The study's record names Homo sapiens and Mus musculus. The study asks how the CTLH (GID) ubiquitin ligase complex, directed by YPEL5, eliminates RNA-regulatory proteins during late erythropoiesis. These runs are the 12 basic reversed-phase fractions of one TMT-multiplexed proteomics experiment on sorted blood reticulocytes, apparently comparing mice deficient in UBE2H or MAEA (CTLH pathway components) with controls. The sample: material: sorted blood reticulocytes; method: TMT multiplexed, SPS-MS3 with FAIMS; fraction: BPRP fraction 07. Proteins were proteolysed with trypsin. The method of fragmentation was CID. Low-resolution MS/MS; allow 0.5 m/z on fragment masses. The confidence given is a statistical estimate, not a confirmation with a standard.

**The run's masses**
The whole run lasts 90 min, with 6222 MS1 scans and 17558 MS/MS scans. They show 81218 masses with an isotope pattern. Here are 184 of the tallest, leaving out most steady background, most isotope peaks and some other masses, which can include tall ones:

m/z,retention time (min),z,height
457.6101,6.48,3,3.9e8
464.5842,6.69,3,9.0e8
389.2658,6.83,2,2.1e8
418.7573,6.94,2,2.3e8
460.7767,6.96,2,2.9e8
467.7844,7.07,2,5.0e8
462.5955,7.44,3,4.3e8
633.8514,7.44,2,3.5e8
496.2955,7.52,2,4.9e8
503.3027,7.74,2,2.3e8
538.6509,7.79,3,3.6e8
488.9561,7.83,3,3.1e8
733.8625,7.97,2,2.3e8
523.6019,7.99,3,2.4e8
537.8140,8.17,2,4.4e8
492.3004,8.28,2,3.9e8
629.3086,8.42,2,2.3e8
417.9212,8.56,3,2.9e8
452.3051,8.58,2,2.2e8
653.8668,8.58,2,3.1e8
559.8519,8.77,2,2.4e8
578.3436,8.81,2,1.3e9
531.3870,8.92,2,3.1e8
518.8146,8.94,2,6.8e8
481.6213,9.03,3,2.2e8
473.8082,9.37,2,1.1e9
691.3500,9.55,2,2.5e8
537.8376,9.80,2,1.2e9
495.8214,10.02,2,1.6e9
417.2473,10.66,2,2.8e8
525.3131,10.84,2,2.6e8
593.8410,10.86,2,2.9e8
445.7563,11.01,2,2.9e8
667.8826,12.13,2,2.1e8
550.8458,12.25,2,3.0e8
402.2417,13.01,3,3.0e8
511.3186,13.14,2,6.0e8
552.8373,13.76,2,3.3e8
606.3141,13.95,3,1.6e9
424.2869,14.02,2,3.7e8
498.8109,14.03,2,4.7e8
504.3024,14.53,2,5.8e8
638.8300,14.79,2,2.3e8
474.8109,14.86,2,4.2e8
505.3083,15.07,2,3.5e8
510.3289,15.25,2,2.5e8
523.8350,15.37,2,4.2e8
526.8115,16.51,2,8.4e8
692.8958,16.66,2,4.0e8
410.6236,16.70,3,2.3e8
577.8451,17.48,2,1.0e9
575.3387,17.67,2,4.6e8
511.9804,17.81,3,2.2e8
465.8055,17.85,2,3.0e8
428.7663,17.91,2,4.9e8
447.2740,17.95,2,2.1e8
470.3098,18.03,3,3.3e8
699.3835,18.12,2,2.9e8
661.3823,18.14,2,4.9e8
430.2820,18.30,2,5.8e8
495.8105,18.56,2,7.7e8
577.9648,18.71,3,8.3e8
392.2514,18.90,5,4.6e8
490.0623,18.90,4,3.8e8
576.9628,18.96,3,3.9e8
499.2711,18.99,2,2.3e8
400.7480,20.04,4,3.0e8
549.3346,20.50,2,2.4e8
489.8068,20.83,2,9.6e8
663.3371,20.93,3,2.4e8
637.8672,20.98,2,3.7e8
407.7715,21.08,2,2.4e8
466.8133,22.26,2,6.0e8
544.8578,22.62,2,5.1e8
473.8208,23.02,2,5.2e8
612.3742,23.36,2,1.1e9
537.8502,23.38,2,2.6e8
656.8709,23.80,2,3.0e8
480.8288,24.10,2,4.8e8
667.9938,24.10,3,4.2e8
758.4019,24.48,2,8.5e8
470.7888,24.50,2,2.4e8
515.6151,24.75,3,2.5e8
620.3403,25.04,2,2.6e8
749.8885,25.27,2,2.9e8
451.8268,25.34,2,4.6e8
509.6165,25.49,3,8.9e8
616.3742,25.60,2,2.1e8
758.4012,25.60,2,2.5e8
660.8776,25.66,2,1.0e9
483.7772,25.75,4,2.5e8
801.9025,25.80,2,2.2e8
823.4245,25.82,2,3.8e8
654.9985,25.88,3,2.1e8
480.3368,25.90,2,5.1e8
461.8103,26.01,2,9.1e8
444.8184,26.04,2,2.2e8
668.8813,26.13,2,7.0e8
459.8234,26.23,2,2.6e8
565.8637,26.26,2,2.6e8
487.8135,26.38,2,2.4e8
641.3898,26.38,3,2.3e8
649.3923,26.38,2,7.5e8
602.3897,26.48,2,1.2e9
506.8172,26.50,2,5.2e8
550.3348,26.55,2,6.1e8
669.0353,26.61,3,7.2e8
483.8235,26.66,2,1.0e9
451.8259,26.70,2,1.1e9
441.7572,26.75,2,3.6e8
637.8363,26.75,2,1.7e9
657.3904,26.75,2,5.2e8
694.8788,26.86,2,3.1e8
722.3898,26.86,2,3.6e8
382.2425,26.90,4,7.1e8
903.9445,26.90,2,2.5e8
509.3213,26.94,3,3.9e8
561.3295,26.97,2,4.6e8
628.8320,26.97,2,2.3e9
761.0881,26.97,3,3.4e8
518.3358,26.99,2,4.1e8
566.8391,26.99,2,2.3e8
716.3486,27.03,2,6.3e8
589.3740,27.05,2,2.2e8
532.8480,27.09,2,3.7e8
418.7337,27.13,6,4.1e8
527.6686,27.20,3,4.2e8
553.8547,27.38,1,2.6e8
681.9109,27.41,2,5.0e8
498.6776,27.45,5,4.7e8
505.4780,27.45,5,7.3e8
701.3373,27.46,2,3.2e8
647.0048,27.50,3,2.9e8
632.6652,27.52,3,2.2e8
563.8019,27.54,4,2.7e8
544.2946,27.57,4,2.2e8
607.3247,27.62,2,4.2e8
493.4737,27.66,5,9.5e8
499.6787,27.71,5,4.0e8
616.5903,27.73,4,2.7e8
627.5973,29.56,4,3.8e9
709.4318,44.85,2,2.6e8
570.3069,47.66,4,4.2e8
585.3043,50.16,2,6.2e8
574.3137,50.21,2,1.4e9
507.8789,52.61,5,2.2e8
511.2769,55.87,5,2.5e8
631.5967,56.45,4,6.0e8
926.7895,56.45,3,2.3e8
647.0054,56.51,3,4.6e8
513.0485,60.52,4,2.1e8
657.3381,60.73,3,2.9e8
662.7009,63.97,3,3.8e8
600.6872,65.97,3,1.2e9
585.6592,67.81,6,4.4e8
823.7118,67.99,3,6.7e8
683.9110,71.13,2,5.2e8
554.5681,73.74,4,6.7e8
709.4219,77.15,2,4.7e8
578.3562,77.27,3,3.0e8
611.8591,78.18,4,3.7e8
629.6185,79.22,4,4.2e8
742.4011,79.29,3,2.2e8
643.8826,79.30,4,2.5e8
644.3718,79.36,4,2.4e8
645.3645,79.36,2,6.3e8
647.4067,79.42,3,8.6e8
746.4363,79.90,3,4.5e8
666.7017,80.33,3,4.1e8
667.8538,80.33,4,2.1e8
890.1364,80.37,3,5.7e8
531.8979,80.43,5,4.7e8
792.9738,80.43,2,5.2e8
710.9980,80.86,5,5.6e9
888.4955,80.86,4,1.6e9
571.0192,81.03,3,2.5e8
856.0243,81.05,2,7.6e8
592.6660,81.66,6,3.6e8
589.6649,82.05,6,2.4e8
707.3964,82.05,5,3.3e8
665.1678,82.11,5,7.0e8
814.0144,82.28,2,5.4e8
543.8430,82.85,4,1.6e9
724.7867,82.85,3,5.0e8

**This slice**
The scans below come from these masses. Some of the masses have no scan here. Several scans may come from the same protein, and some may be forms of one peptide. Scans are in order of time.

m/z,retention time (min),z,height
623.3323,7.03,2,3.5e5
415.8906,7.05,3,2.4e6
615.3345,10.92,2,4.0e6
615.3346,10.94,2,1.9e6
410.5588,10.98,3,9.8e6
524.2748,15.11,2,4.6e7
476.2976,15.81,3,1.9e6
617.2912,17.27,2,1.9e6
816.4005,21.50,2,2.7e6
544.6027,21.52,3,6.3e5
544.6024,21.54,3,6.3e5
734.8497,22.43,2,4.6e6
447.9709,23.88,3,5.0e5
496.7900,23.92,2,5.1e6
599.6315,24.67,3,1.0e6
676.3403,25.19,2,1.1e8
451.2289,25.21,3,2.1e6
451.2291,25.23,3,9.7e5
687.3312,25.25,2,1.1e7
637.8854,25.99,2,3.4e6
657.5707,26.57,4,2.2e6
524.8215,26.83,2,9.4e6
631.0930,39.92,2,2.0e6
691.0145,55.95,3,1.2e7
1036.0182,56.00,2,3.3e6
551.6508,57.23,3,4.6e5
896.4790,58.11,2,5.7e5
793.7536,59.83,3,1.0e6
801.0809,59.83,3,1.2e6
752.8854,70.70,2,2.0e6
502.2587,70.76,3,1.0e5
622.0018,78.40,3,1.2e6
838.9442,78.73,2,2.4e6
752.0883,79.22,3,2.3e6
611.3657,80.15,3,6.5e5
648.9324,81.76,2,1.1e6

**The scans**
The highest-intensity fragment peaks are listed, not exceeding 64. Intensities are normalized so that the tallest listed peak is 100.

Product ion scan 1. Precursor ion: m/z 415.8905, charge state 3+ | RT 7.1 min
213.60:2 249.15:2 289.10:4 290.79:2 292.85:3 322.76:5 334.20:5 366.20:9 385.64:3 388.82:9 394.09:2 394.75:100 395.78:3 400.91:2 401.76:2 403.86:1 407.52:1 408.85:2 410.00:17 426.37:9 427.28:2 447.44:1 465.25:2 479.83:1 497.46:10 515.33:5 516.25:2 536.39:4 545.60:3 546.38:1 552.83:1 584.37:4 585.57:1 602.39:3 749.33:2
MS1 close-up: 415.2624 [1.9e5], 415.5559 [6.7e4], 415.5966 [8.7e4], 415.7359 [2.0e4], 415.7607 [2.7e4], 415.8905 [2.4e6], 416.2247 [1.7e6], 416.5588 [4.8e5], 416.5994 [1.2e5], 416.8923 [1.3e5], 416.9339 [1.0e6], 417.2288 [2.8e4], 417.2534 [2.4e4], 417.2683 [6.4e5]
Suggested sequence: (+229.16)-ITASM(+15.99)AHNR, very strong
From: Band 3 anion transport protein (Slc4a1, P04919)
Ion assignments:
410.00  prec-H2O 3+
497.46  y4 or b3-H2O
366.20  y6 2+ or b5-H2O 2+
426.37  y3 or b2-H2O
515.33  b3
322.76  y5 2+
584.37  b4-H2O
289.10  y2
536.39  b8 2+
602.39  b4
292.85  b4-H2O 2+
516.25  b3 isotope
249.15  y4 2+

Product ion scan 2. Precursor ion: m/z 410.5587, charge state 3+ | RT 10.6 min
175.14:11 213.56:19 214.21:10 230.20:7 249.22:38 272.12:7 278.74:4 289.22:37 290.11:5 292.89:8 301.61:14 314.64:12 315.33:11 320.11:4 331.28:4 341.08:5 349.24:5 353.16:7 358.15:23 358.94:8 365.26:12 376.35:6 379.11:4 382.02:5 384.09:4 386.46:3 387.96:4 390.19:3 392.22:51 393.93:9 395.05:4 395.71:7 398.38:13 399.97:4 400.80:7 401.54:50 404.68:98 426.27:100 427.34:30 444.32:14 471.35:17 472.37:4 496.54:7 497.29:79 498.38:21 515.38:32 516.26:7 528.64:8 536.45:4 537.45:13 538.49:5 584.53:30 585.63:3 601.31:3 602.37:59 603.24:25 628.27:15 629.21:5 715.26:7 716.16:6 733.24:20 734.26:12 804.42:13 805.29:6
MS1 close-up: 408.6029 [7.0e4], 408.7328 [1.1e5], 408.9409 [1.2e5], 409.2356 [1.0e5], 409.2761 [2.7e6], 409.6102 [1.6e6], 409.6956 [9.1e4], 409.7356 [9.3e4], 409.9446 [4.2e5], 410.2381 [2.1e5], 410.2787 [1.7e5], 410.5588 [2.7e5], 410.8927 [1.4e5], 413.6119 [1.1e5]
Relative to scan 1, this peptide measures about 16.00 Da lighter. Recurring here: that scan's b3, b4, y2 and y4 2+. Shifted by that mass, divided by the ion's charge: that scan's y5 2+ to 314.64.
Suggested sequence: (+229.16)-ITASMAHNR, very strong
From: Band 3 anion transport protein (Slc4a1, P04919)
Ion assignments:
426.27  y3
404.68  prec-H2O 3+
497.29  y4
602.37  b4
249.22  y4 2+
289.22  y2
515.38  b3
427.34  y3 isotope
603.24  b4 isotope
358.15  y6 2+
498.38  y4 isotope
471.35  b7 2+
628.27  y5
444.32  b2
301.61  b4 2+
804.42  b6
314.64  y5 2+
175.14  y1
393.93  y7 2+ or b6-H2O 2+
292.89  b4-H2O 2+
516.26  b3 isotope
272.12  y2-NH3
715.26  y6
805.29  b6 isotope
629.21  y5 isotope

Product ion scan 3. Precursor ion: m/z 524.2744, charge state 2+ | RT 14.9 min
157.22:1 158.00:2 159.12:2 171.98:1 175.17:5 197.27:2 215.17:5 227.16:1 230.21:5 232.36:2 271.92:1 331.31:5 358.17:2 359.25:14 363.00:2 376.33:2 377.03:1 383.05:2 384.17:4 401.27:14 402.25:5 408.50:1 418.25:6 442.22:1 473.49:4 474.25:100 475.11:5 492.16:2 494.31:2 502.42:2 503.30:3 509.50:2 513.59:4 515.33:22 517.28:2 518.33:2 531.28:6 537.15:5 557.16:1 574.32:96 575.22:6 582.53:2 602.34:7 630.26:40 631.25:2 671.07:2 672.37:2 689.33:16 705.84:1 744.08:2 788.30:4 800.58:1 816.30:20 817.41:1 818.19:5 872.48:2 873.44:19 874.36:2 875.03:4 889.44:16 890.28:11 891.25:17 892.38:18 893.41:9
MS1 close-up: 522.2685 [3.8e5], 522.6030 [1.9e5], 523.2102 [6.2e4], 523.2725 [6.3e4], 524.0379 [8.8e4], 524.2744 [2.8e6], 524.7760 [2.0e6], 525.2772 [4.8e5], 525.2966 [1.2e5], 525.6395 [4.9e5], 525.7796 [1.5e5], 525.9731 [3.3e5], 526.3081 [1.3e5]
Suggested sequence: (+229.16)-EDGVWGR, very strong
From: Band 3 anion transport protein (Slc4a1, P04919)
Ion assignments:
474.25  b2
574.32  y5
630.26  b4
515.33  prec-H2O 2+
816.30  b5
873.44  b6
689.33  y6
401.27  y3-NH3
359.25  b1
602.34  a4
575.22  y5 isotope
531.28  b3
418.25  y3
175.17  y1
215.17  y2-NH3
475.11  b2 isotope
402.25  y3-NH3 isotope
331.31  a1
503.30  a3
631.25  b4 isotope
874.36  b6 isotope
817.41  b5 isotope

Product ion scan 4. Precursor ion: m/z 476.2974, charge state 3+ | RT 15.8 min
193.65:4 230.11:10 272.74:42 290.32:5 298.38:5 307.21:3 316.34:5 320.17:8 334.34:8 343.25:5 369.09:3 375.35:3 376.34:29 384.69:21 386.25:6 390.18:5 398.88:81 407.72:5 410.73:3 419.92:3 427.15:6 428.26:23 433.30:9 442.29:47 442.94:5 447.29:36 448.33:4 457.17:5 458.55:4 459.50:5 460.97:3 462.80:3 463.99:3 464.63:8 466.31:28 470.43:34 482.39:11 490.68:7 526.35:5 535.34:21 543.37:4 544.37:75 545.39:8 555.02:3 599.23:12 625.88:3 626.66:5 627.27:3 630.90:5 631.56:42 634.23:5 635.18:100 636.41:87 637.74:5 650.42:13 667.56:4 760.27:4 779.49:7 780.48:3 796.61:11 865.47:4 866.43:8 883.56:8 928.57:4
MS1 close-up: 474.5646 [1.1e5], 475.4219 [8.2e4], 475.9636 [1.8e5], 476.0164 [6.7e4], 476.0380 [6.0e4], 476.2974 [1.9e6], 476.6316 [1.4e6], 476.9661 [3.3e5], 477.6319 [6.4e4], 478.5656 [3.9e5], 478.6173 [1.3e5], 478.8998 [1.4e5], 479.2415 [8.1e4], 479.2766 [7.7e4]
Suggested sequence: (+229.16)-RLPAESPAK(+229.16), very strong
From: Endoribonuclease Dicer (Dicer1, Q8R418)
Ion assignments:
398.88  b5 2+
544.37  y3
442.29  b6 2+
272.74  y3 2+
631.56  y4
447.29  y2
470.43  prec-H2O 3+
376.34  y1
796.61  b5
433.30  b6-H2O 2+
464.63  y7 2+
545.39  y3 isotope
334.34  b4 2+
883.56  b6
386.25  b1
316.34  y4 2+
448.33  y2 isotope
667.56  b4
928.57  y7

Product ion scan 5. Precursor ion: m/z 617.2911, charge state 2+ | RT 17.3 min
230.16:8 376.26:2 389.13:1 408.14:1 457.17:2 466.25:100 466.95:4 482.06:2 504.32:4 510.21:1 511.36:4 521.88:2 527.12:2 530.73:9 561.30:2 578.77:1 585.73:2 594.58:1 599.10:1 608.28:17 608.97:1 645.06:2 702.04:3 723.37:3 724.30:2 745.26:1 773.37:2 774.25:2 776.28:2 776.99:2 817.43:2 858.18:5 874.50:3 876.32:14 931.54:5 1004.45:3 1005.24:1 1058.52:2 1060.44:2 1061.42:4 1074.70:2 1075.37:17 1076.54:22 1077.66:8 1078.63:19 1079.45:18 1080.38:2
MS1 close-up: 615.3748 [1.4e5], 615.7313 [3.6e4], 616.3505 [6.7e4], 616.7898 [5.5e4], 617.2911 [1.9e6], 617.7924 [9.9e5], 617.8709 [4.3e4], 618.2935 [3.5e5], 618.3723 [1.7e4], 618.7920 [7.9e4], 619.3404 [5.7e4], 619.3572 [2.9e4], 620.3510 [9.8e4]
Suggested sequence: no peptide assigned

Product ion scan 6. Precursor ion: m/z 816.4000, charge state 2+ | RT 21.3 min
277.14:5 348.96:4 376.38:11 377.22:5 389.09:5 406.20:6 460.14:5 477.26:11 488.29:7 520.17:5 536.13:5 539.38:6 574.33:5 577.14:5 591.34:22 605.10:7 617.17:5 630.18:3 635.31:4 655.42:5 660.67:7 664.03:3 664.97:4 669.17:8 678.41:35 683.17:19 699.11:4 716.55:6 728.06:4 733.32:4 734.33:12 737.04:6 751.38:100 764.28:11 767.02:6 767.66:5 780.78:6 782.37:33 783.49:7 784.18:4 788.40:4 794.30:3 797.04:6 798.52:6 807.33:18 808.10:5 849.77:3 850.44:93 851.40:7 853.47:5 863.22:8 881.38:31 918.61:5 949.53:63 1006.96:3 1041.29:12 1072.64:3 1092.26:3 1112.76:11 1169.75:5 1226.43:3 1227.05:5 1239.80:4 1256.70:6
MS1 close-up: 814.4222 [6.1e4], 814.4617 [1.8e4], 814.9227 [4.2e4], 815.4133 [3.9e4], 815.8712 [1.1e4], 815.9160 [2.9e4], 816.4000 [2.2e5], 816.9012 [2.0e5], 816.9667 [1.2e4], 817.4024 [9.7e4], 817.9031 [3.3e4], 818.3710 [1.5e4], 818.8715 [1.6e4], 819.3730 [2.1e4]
Suggested sequence: FEEGGYVVC(+57.02)NTK(+229.16), very strong
From: Galectin-9 (Lgals9, O08573)
Ion assignments:
751.38  y4
850.44  y5
949.53  y6
678.41  y10 2+
782.37  b7
881.38  b8
591.34  y3
683.17  b6
807.33  prec-H2O 2+
1041.29  b9
734.33  y4-NH3
1112.76  y7
764.28  b7-H2O
477.26  y2
376.38  y1
851.40  y5 isotope
783.49  b7 isotope
406.20  b3
1169.75  y8
277.14  b2
574.33  y3-NH3
520.17  b5
733.32  y4-H2O

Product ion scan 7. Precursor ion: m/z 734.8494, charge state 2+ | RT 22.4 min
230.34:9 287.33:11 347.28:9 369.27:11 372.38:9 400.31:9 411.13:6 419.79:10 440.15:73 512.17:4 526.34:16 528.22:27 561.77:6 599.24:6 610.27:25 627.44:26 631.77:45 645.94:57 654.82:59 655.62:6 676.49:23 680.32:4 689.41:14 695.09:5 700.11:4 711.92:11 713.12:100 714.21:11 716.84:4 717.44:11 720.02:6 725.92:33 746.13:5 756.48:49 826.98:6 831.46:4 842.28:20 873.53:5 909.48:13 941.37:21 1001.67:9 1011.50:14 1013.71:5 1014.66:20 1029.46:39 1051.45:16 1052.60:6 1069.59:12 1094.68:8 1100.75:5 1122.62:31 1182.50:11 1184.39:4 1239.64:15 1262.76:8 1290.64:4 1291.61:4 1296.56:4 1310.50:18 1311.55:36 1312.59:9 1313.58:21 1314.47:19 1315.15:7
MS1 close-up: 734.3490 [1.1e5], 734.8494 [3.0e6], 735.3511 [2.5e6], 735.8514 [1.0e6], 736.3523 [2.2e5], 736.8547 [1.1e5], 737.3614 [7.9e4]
Suggested sequence: no reliable match

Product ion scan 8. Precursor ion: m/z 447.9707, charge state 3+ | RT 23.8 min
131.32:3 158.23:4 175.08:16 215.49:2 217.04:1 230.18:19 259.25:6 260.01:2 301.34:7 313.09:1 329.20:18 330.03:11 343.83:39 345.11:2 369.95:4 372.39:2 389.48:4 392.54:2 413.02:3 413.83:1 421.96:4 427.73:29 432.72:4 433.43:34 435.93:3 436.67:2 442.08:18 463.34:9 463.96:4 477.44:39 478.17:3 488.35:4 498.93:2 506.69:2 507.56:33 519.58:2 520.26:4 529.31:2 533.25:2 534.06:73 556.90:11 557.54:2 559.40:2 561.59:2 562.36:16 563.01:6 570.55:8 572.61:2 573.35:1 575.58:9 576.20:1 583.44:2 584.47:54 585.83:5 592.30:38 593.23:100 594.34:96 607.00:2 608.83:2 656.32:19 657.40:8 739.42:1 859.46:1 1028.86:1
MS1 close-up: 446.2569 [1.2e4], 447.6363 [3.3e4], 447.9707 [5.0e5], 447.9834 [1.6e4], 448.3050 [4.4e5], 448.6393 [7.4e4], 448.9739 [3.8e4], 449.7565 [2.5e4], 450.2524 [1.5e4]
Suggested sequence: (+229.16)-VK(+229.16)PAVLTR, very strong
From: Band 3 anion transport protein (Slc4a1, P04919)
Ion assignments:
534.06  b6 2+
584.47  b7 2+
477.44  b5 2+
343.83  b2 2+
507.56  y7 2+
427.73  b4 2+
656.32  y6
329.20  b1
442.08  prec-H2O 3+
175.08  y1
575.58  b7-H2O 2+
657.40  y6 isotope
301.34  a1
488.35  y4
559.40  y5

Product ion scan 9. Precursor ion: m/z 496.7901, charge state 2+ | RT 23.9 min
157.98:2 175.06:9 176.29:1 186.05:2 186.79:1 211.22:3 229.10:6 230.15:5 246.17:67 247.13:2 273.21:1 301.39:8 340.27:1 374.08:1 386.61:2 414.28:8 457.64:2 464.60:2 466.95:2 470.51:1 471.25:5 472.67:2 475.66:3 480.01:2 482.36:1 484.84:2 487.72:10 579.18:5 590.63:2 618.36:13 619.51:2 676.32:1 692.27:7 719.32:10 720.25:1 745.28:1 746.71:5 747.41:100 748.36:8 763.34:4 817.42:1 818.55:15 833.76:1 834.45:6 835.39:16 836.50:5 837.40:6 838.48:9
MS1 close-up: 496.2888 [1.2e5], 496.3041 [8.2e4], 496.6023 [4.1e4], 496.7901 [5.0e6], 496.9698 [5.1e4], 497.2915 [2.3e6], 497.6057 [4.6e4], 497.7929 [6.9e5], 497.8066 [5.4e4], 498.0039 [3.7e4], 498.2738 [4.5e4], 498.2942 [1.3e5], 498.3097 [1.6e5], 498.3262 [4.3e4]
Suggested sequence: (+229.16)-ALGFEAR, strong
From: Peptide-N(4)-(N-acetyl-beta-glucosaminyl)asparagine amidase (Ngly1, Q9JI78)
Ion assignments:
747.41  b5
246.17  y2
818.55  b6
618.36  b4
719.32  a5
487.72  prec-H2O 2+
175.06  y1
748.36  b5 isotope
414.28  b2
692.27  y6
229.10  y2-NH3
579.18  y5
471.25  b3
157.98  y1-NH3
619.51  b4 isotope

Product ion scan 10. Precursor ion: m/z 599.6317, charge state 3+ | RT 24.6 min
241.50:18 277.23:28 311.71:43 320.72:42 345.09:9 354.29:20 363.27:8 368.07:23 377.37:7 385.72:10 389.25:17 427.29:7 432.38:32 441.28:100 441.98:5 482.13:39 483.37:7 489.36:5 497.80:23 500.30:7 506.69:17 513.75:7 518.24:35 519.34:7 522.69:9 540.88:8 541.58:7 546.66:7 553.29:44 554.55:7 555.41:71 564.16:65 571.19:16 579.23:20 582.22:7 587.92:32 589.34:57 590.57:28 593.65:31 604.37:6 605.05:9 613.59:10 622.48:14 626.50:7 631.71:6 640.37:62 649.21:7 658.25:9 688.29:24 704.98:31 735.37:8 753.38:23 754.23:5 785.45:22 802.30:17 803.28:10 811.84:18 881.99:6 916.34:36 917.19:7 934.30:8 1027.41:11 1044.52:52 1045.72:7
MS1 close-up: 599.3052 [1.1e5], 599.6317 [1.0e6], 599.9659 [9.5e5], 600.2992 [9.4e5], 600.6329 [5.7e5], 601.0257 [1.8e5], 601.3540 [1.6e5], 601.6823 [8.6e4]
Suggested sequence: (+229.16)-DHASIQMN(-17.03)VAEVDR, moderate
From: Small ribosomal subunit protein eS21 (Rps21, Q9CQR2), if the peptide is right
Ion assignments:
441.28  b6 2+
555.41  b8 2+
640.37  b4 or b10 2+
589.34  y5
1044.52  y9
553.29  b3
320.72  b4 2+
482.13  b2
916.34  y8
518.24  y4
593.65  prec-H2O 3+
704.98  b11 2+
277.23  b3 2+
688.29  y6
497.80  b7-H2O 2+
753.38  b5
785.45  y7
579.23  y10 2+
241.50  b2 2+
811.84  b13 2+
389.25  y3
506.69  b7 2+
1027.41  y9-NH3
345.09  b1
522.69  y9 2+
605.05  b9 2+
658.25  y12 2+
735.37  b5-H2O
513.75  y9-H2O 2+
519.34  y4 isotope
1045.72  y9 isotope
500.30  y4-H2O
917.19  y8 isotope
377.37  b5 2+
754.23  b5 isotope

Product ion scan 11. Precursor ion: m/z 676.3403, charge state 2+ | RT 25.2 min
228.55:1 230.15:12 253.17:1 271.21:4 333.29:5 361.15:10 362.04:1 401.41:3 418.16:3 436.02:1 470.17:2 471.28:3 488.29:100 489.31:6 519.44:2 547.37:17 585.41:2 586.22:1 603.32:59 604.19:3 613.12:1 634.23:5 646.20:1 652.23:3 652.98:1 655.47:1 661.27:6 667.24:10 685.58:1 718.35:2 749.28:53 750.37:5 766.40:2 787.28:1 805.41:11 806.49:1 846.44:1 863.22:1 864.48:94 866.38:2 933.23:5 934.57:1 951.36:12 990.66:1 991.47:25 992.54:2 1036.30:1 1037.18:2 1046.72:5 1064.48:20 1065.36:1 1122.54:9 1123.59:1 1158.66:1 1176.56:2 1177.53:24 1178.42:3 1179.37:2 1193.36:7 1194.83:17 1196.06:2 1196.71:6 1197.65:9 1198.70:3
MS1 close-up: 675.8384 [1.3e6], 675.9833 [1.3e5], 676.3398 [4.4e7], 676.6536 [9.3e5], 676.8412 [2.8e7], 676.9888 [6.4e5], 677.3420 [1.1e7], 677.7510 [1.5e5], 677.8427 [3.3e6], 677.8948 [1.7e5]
Suggested sequence: (+229.16)-MGESDDSILR, very strong
From: Small ribosomal subunit protein eS21 (Rps21, Q9CQR2)
Ion assignments:
488.29  y4
864.48  b6
603.32  y5
749.28  b5
991.47  y9
1177.53  b9
1064.48  b8
547.37  b3
951.36  b7
805.41  y7
667.24  prec-H2O 2+
361.15  b1
489.31  y4 isotope
634.23  b4
333.29  a1
750.37  b5 isotope
933.23  b7-H2O
271.21  y2-NH3
1178.42  b9 isotope
418.16  b2
401.41  y3
604.19  y5 isotope
471.28  y4-NH3
585.41  y5-H2O
992.54  y9 isotope
1065.36  b8 isotope
362.04  b1 isotope
806.49  y7 isotope

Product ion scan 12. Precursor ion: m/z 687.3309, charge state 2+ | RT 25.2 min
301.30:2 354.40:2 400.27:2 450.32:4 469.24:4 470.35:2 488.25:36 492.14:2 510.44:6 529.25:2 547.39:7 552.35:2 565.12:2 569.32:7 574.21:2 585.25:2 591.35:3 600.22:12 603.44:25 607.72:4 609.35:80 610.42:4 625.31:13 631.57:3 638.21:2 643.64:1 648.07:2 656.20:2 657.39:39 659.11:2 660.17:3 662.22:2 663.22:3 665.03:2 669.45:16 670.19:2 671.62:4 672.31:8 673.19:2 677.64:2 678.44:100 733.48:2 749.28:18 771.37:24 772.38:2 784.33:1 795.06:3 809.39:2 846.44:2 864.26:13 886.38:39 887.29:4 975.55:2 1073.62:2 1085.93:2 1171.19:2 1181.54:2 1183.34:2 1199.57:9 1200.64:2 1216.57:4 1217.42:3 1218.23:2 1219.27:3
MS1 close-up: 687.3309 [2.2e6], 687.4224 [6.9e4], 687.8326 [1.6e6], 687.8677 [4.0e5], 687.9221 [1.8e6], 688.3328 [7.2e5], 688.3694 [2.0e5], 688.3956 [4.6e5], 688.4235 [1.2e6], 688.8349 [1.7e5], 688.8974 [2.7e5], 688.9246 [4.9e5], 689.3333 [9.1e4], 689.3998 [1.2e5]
Suggested sequence: (+229.16)-MGESDDSILR plus a sodium ion in place of a proton (+21.982 Da), site not determined, weak
From: Small ribosomal subunit protein eS21 (Rps21, Q9CQR2), if the peptide is right
Ion assignments:
678.44  prec-H2O 2+
886.38  b6
488.25  y4
603.44  y5
771.37  b5
1199.57  b9
547.39  b3
887.29  b6 isotope
809.39  y7-H2O
772.38  b5 isotope
1181.54  b9-H2O
400.27  b2-H2O
1200.64  b9 isotope

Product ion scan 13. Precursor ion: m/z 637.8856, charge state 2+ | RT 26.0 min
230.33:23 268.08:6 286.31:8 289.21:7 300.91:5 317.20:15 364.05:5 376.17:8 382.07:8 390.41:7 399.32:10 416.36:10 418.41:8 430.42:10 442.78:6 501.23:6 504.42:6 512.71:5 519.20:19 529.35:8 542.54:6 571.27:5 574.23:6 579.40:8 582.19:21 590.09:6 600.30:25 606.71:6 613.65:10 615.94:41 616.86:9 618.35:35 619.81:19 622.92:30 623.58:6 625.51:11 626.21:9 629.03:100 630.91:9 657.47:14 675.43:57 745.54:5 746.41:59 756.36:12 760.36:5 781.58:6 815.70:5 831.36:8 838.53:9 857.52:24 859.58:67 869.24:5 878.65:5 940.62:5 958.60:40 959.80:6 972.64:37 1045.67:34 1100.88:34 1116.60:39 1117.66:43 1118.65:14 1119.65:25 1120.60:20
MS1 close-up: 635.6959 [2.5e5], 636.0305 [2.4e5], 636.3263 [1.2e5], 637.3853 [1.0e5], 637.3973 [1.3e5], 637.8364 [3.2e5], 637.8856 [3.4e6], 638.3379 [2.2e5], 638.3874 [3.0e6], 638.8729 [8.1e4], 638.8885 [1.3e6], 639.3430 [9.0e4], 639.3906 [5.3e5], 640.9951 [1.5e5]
Suggested sequence: (+229.16)-STTVQLIQR, weak; else (+229.16)-STTVQLLQR, weak
From: Phosphatidylcholine translocator ABCB4 (Abcb4, P21440) (or a close relative)
Ion assignments for the first candidate:
629.03  prec-H2O 2+
859.58  b6
746.41  b5
958.60  y8
972.64  b7
618.35  b4
600.30  b4-H2O
857.52  y7
519.20  b3
317.20  b1
657.47  y5
756.36  y6
399.32  y3-NH3
416.36  y3
529.35  y4
289.21  a1
501.23  b3-H2O
940.62  y8-H2O

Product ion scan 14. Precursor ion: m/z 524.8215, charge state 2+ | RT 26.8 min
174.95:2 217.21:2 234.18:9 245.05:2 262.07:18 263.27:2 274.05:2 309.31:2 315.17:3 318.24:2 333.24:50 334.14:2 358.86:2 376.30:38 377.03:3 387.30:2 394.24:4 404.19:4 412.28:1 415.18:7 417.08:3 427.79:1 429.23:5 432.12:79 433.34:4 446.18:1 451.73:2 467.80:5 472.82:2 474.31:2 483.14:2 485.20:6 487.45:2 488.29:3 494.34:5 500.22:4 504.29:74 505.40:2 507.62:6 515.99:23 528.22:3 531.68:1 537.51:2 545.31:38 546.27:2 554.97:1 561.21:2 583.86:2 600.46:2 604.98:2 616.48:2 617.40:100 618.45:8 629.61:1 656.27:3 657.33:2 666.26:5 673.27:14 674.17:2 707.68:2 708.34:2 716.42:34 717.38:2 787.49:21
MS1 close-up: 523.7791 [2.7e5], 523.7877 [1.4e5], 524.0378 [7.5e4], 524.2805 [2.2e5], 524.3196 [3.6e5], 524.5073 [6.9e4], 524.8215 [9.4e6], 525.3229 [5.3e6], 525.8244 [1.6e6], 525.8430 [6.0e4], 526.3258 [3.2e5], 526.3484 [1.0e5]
Suggested sequence: NFAVLQK(+229.16), very strong
From: Clustered mitochondria protein homolog (Cluh, Q5SW19)
Ion assignments:
617.40  y3
432.12  b4
504.29  y2
333.24  b3
376.30  y1
545.31  b5
716.42  y4
515.99  prec-H2O 2+
787.49  y5
262.07  b2
673.27  b6
234.18  a2
618.45  y3 isotope
415.18  b4-NH3
467.80  y6 2+
404.19  a4
394.24  y5 2+
528.22  b5-NH3
656.27  b6-NH3
315.17  b3-H2O
245.05  b2-NH3
674.17  b6 isotope
505.40  y2 isotope
546.27  b5 isotope
717.38  y4 isotope

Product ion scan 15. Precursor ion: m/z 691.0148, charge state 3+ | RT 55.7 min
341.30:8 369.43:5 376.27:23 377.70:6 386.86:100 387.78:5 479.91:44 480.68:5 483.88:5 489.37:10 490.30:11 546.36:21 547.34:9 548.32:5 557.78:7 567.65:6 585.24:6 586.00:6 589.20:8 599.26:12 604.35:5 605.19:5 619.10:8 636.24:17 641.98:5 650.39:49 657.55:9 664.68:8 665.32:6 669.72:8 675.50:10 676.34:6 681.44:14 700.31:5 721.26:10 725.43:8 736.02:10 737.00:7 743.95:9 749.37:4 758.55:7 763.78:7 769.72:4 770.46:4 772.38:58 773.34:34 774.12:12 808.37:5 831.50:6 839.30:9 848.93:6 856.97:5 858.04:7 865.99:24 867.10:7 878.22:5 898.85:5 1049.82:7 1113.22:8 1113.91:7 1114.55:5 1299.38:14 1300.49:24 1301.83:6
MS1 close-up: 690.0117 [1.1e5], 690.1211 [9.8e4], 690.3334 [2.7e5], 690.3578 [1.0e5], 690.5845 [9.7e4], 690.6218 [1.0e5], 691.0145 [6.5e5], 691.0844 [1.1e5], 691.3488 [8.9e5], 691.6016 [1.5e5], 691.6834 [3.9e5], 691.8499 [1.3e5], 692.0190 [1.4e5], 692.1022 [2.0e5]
Suggested sequence: NLIDEDGNNQWPEGLK(+229.16), very strong
From: Importin-5 (Ipo5, Q8BKC5)
Ion assignments:
386.86  y5 2+
772.38  y5
650.39  b11 2+
479.91  y6 2+
773.34  y5 isotope
865.99  y13 2+
376.27  y1
546.36  y3
1299.38  b11
489.37  y2
675.50  y4
743.95  y11 2+
657.55  y9 2+ or y4-H2O
839.30  b15-H2O 2+
547.34  y3 isotope
341.30  b3
585.24  b5
808.37  y12 2+
700.31  b6

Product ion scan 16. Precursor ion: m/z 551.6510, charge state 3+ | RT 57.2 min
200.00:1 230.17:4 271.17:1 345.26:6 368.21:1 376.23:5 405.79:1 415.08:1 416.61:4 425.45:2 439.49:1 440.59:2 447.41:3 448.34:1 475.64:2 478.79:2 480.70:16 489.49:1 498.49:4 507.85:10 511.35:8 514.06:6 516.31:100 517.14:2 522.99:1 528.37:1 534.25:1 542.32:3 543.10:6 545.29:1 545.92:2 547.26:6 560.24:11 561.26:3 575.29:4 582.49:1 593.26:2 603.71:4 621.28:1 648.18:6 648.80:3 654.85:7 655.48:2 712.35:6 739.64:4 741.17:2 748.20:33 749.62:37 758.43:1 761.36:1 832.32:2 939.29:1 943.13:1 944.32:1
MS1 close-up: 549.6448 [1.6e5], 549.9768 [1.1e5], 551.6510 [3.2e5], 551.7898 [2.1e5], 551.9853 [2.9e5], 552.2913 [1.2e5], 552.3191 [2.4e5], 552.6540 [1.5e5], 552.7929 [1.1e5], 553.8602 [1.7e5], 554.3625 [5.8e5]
Suggested sequence: (+229.16)-DYIHVVDLAK(+229.16) and a sodium ion in place of a proton (+21.982 Da), position not fixed by the fragments, strong
From: UDP-glucose 4-epimerase (Gale, Q8R059)
Ion assignments:
516.31  y7 2+
560.24  y3
507.85  y7-H2O 2+
654.85  y9 2+
345.26  b1
547.26  b7 2+
376.23  y1
603.71  b8 2+
561.26  y3 isotope
542.32  y3-H2O
447.41  y2
593.26  a3

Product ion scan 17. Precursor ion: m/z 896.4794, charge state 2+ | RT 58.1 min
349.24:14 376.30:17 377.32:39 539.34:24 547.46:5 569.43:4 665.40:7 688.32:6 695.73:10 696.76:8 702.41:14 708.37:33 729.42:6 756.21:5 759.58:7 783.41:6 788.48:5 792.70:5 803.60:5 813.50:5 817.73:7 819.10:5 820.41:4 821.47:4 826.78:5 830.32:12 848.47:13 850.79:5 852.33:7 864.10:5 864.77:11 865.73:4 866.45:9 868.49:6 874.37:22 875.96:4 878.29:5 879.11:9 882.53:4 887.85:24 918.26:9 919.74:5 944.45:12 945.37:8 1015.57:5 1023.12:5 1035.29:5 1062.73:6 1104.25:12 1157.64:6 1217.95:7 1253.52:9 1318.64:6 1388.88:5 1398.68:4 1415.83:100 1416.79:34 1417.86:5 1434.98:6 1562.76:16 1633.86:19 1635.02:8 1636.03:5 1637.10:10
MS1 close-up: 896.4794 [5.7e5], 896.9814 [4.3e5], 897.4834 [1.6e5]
Suggested sequence: (+229.16)-FPTLC(+57.02)NQYYK(+229.16), very strong
From: Exportin-4 (Xpo4, Q9ESJ0)
Ion assignments:
1415.83  y9
377.32  b1
1416.79  y9 isotope
708.37  y9 2+
539.34  y2
376.30  y1
702.41  y3
349.24  a1
848.47  b5
1104.25  y6
830.32  y4
944.45  y5 or b6-H2O
1253.52  b8
688.32  b4
1318.64  y8
547.46  a3
813.50  y4-NH3
820.41  a5

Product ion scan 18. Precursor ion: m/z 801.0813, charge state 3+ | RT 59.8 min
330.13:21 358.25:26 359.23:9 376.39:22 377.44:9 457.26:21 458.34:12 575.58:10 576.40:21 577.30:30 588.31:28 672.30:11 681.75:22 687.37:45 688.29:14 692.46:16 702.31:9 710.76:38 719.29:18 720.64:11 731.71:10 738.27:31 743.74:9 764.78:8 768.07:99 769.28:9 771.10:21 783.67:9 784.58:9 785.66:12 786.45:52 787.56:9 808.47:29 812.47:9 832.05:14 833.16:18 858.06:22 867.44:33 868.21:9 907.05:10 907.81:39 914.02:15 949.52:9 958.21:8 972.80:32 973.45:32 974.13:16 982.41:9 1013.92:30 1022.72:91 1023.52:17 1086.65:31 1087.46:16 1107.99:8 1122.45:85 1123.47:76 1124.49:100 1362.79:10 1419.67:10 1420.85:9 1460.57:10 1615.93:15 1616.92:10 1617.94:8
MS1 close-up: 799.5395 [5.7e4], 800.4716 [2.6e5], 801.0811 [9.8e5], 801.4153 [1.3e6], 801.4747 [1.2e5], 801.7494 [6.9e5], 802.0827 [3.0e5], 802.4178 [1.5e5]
Suggested sequence: (+229.16)-QVMVVPVGPTC(+57.02)DEYAQK(+229.16) + a sodium ion in place of a proton (+21.982 Da) (site open), strong
From: Threonine--tRNA ligase 1, cytoplasmic (Tars1, Q9D0R2)
Ion assignments:
768.07  b12 2+
1022.72  y16 2+
786.45  b5
687.37  b4
907.81  y14 2+
710.76  y10 2+
867.44  y5
972.80  y15 2+
738.27  y4
808.47  y12 2+
588.31  b3
358.25  b1 or y1-H2O
681.75  y9 2+
858.06  y13 2+
376.39  y1
457.26  b2
330.13  a1
914.02  b14 2+
688.29  b4 isotope
1419.67  y10
949.52  b15 2+
1420.85  y10 isotope
787.56  b5 isotope

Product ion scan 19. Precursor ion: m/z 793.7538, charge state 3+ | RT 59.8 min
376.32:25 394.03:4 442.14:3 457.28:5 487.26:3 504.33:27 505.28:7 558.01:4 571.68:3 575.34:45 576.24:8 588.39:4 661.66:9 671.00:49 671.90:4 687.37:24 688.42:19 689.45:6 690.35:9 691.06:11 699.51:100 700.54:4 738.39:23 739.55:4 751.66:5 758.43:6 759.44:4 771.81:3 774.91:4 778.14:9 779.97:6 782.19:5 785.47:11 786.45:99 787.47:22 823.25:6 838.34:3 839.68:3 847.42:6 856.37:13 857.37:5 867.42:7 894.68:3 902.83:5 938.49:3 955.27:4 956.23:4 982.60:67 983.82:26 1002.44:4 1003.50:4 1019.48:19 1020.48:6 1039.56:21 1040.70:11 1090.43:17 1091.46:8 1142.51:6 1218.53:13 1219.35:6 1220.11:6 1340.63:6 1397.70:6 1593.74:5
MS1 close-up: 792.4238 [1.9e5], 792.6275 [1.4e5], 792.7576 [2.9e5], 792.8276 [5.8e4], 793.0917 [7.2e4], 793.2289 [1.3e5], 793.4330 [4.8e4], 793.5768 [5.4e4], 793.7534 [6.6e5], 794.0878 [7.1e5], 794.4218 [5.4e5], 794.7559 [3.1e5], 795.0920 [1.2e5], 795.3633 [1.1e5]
Relative to scan 18, the neutral mass is about 21.98 Da lighter. Recurring here: that scan's b2, b3, b4, b5, y1, y4 and y5. Moved by the same mass, divided by the ion's charge: that scan's b14 2+ to 902.83, b15 2+ to 938.49, y9 2+ to 671.00, y13 2+ to 847.42.
Suggested sequence: (+229.16)-QVMVVPVGPTC(+57.02)DEYAQK(+229.16), very strong
From: Threonine--tRNA ligase 1, cytoplasmic (Tars1, Q9D0R2)
Ion assignments:
699.51  b11 2+ or y10 2+
786.45  b5
982.60  b7
671.00  y9 2+
575.34  y3
504.33  y2
376.32  y1
687.37  b4
738.39  y4
787.47  b5 isotope
1039.56  b8
1040.70  b8 isotope
690.35  b11-H2O 2+ or y10-H2O 2+
576.24  y3 isotope
867.42  y5
505.28  y2 isotope
1142.51  y7
758.43  a5
1340.63  y9
847.42  y13 2+
1593.74  y12
902.83  b14 2+
457.28  b2
588.39  b3
739.55  y4 isotope
487.26  y2-NH3
938.49  b15 2+

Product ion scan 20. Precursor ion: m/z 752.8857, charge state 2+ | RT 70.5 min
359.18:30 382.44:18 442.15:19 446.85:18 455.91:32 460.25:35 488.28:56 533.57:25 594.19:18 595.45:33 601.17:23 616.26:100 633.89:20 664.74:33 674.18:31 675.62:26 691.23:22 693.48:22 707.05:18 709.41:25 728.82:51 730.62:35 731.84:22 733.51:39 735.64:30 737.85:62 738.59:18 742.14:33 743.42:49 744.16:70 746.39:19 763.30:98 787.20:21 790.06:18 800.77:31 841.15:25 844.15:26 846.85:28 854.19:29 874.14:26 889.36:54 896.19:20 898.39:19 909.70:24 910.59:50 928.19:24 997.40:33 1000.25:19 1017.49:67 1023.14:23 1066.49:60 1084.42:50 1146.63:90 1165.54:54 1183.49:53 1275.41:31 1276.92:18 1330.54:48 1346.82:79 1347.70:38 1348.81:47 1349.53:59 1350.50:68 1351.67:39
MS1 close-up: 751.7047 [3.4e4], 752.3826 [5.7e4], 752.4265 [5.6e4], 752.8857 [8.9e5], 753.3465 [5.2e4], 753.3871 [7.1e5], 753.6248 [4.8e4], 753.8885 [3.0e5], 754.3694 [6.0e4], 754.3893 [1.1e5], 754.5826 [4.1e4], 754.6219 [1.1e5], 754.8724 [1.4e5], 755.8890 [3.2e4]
Suggested sequence: (+229.16)-EEQFFSSVFR, very strong
From: tRNA wybutosine-synthesizing protein 5 (Tyw5, A2RSX7)
Ion assignments:
616.26  b3
763.30  b4
1146.63  y9
744.16  prec-H2O 2+
1017.49  y8
1066.49  b7-H2O
488.28  b2
1165.54  b8-H2O
889.36  y7
1183.49  b8
1084.42  b7
1330.54  b9
460.25  a2
595.45  y5
742.14  y6
997.40  b6
359.18  b1
746.39  b4-NH3

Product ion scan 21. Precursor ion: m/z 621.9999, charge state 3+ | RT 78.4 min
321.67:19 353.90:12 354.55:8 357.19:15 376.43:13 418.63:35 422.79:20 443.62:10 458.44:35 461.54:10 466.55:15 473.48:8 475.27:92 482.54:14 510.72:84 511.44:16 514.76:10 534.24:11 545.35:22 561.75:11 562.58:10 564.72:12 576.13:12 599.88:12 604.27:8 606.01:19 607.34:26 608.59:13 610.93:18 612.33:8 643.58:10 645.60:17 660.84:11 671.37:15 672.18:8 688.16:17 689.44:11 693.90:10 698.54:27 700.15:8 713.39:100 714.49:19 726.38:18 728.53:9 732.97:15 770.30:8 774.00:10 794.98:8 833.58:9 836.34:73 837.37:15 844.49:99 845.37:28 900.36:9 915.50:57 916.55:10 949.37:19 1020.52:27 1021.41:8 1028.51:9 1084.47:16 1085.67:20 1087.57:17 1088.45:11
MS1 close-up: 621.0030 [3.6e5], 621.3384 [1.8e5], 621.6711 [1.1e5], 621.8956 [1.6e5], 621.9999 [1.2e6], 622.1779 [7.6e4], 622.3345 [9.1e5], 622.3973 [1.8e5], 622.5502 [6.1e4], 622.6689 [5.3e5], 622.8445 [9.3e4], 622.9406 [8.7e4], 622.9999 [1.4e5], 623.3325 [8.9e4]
Suggested sequence: (+229.16)-FSNEEIAMAT(-18.01)VTALR, very weak; else (+229.16)-FSNEEIAMATVT(-18.01)ALR, very weak
From: Fructose-bisphosphate aldolase A (Aldoa, P05064), if the peptide is right
Ion assignments for the first candidate:
713.39  y7
844.49  y8
475.27  b6 2+
510.72  b7 2+
836.34  b5
915.50  y9
458.44  y9 2+
845.37  y8 isotope
1020.52  b7
422.79  y8 2+
949.37  b6
714.49  y7 isotope
321.67  y6 2+
357.19  y7 2+
837.37  b5 isotope
514.76  y10 2+
916.55  y9 isotope
1028.51  y10
1021.41  b7 isotope
354.55  b4 2+

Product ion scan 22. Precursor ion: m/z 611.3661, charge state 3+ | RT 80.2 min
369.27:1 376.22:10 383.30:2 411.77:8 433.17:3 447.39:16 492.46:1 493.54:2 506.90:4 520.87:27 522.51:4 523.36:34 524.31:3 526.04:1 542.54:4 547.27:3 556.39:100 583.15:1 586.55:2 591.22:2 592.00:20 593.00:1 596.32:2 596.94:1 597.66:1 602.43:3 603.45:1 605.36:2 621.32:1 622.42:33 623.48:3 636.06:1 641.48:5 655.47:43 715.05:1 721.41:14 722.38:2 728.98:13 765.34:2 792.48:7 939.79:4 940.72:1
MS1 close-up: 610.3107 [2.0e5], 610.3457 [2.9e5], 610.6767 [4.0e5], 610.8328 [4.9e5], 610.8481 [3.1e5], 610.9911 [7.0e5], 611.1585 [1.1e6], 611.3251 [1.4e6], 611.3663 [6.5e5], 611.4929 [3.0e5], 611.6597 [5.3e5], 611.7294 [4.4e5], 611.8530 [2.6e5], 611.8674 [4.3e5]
Suggested sequence: (+229.16)-DLIGHGAFAVVFK(+229.16), very strong
From: Serine/threonine-protein kinase ULK1 (Ulk1, O70405)
Ion assignments:
556.39  b9 2+
655.47  b11 2+
523.36  y2
622.42  y3
520.87  b8 2+
447.39  b7 2+
721.41  y4
728.98  b12 2+
376.22  y1
411.77  b6 2+
792.48  y5
524.31  y2 isotope
623.48  y3 isotope
547.27  b9-H2O 2+
722.38  y4 isotope

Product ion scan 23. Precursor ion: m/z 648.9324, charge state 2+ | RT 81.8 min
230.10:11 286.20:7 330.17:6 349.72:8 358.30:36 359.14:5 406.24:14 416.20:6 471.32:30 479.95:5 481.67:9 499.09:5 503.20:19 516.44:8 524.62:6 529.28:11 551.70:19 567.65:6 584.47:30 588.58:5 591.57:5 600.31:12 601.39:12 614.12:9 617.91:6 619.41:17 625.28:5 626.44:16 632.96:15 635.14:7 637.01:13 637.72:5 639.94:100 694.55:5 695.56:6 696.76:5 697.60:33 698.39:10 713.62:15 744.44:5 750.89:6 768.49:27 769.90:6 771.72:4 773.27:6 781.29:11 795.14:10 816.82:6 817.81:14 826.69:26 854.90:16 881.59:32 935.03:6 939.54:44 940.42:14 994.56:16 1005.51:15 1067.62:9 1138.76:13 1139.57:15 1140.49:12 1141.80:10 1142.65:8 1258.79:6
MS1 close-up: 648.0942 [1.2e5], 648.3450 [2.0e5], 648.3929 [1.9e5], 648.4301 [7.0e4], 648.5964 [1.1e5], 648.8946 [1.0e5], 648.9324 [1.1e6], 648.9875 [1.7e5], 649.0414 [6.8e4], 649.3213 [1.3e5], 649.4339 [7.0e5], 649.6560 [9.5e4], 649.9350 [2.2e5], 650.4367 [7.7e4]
Suggested sequence: (+229.16)-QLLLALLQR, very strong
From: Serine/threonine-protein kinase ULK1 (Ulk1, O70405)
Ion assignments:
639.94  prec-H2O 2+
939.54  y8
358.30  b1
697.60  b4
881.59  b6
584.47  b3
471.32  b2
768.49  b5
826.69  y7
994.56  b7
713.62  y6
940.42  y8 isotope
600.31  y5
529.28  y4
286.20  y2-NH3
695.56  y6-H2O
416.20  y3
330.17  a1
359.14  b1 isotope

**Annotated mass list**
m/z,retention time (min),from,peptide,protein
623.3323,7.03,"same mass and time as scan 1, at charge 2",(+229.16)-ITASM(+15.99)AHNR,Slc4a1
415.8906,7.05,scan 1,(+229.16)-ITASM(+15.99)AHNR,Slc4a1
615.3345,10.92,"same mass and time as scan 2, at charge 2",(+229.16)-ITASMAHNR,Slc4a1
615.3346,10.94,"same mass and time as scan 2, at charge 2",(+229.16)-ITASMAHNR,Slc4a1
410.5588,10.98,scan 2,(+229.16)-ITASMAHNR,Slc4a1
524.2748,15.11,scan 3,(+229.16)-EDGVWGR,Slc4a1
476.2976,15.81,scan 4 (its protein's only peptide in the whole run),(+229.16)-RLPAESPAK(+229.16),Dicer1 (rests on one peptide)
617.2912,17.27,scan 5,no label,-
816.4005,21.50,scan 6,FEEGGYVVC(+57.02)NTK(+229.16),Lgals9
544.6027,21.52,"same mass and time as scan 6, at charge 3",FEEGGYVVC(+57.02)NTK(+229.16),Lgals9
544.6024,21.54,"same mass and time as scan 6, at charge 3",FEEGGYVVC(+57.02)NTK(+229.16),Lgals9
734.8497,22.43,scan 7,no label,-
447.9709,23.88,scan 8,(+229.16)-VK(+229.16)PAVLTR,Slc4a1
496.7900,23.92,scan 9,(+229.16)-ALGFEAR,Ngly1
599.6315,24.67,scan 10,(+229.16)-DHASIQMN(-17.03)VAEVDR (uncertain),"Rps21, if the peptide is right"
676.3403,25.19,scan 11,(+229.16)-MGESDDSILR,Rps21
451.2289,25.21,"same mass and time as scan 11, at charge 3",(+229.16)-MGESDDSILR,Rps21
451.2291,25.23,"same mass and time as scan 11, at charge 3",(+229.16)-MGESDDSILR,Rps21
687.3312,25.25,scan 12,(+229.16)-MGESDDSILR with a sodium ion in place of a proton (+21.982 Da); the site is not settled (only a guess),"Rps21, if the peptide is right"
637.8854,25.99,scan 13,(+229.16)-STTVQLIQR (I or L uncertain),Abcb4 (or a close relative)
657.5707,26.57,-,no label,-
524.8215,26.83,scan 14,NFAVLQK(+229.16),Cluh
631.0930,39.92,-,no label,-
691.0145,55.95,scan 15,NLIDEDGNNQWPEGLK(+229.16),Ipo5
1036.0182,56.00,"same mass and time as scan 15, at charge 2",NLIDEDGNNQWPEGLK(+229.16),Ipo5
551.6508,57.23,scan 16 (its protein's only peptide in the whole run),"(+229.16)-DYIHVVDLAK(+229.16), carrying a sodium ion in place of a proton (+21.982 Da) at an undetermined site",Gale (rests on one peptide)
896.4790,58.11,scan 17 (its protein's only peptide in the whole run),(+229.16)-FPTLC(+57.02)NQYYK(+229.16),Xpo4 (rests on one peptide)
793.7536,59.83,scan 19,(+229.16)-QVMVVPVGPTC(+57.02)DEYAQK(+229.16),Tars1
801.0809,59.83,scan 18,"(+229.16)-QVMVVPVGPTC(+57.02)DEYAQK(+229.16) and a sodium ion in place of a proton (+21.982 Da), position not fixed by the fragments",Tars1
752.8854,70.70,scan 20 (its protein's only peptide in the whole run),(+229.16)-EEQFFSSVFR,Tyw5 (rests on one peptide)
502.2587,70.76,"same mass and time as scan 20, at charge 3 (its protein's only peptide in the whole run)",(+229.16)-EEQFFSSVFR,Tyw5 (rests on one peptide)
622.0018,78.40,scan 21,(+229.16)-FSNEEIAMAT(-18.01)VTALR (only a guess),"Aldoa, if the peptide is right"
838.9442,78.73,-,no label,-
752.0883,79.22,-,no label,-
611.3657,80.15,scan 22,(+229.16)-DLIGHGAFAVVFK(+229.16),Ulk1
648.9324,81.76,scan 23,(+229.16)-QLLLALLQR,Ulk1

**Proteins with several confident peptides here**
- Scans 1, 2, 3 and 8: 3 peptides of Band 3 anion transport protein (Slc4a1, P04919). These scans cover residues 104-110, 187-194 and 309-317 of its 929 residues.
- Scans 22 and 23: 2 peptides of Serine/threonine-protein kinase ULK1 (Ulk1, O70405). These scans cover residues 20-32 and 253-261 of its 1051 residues.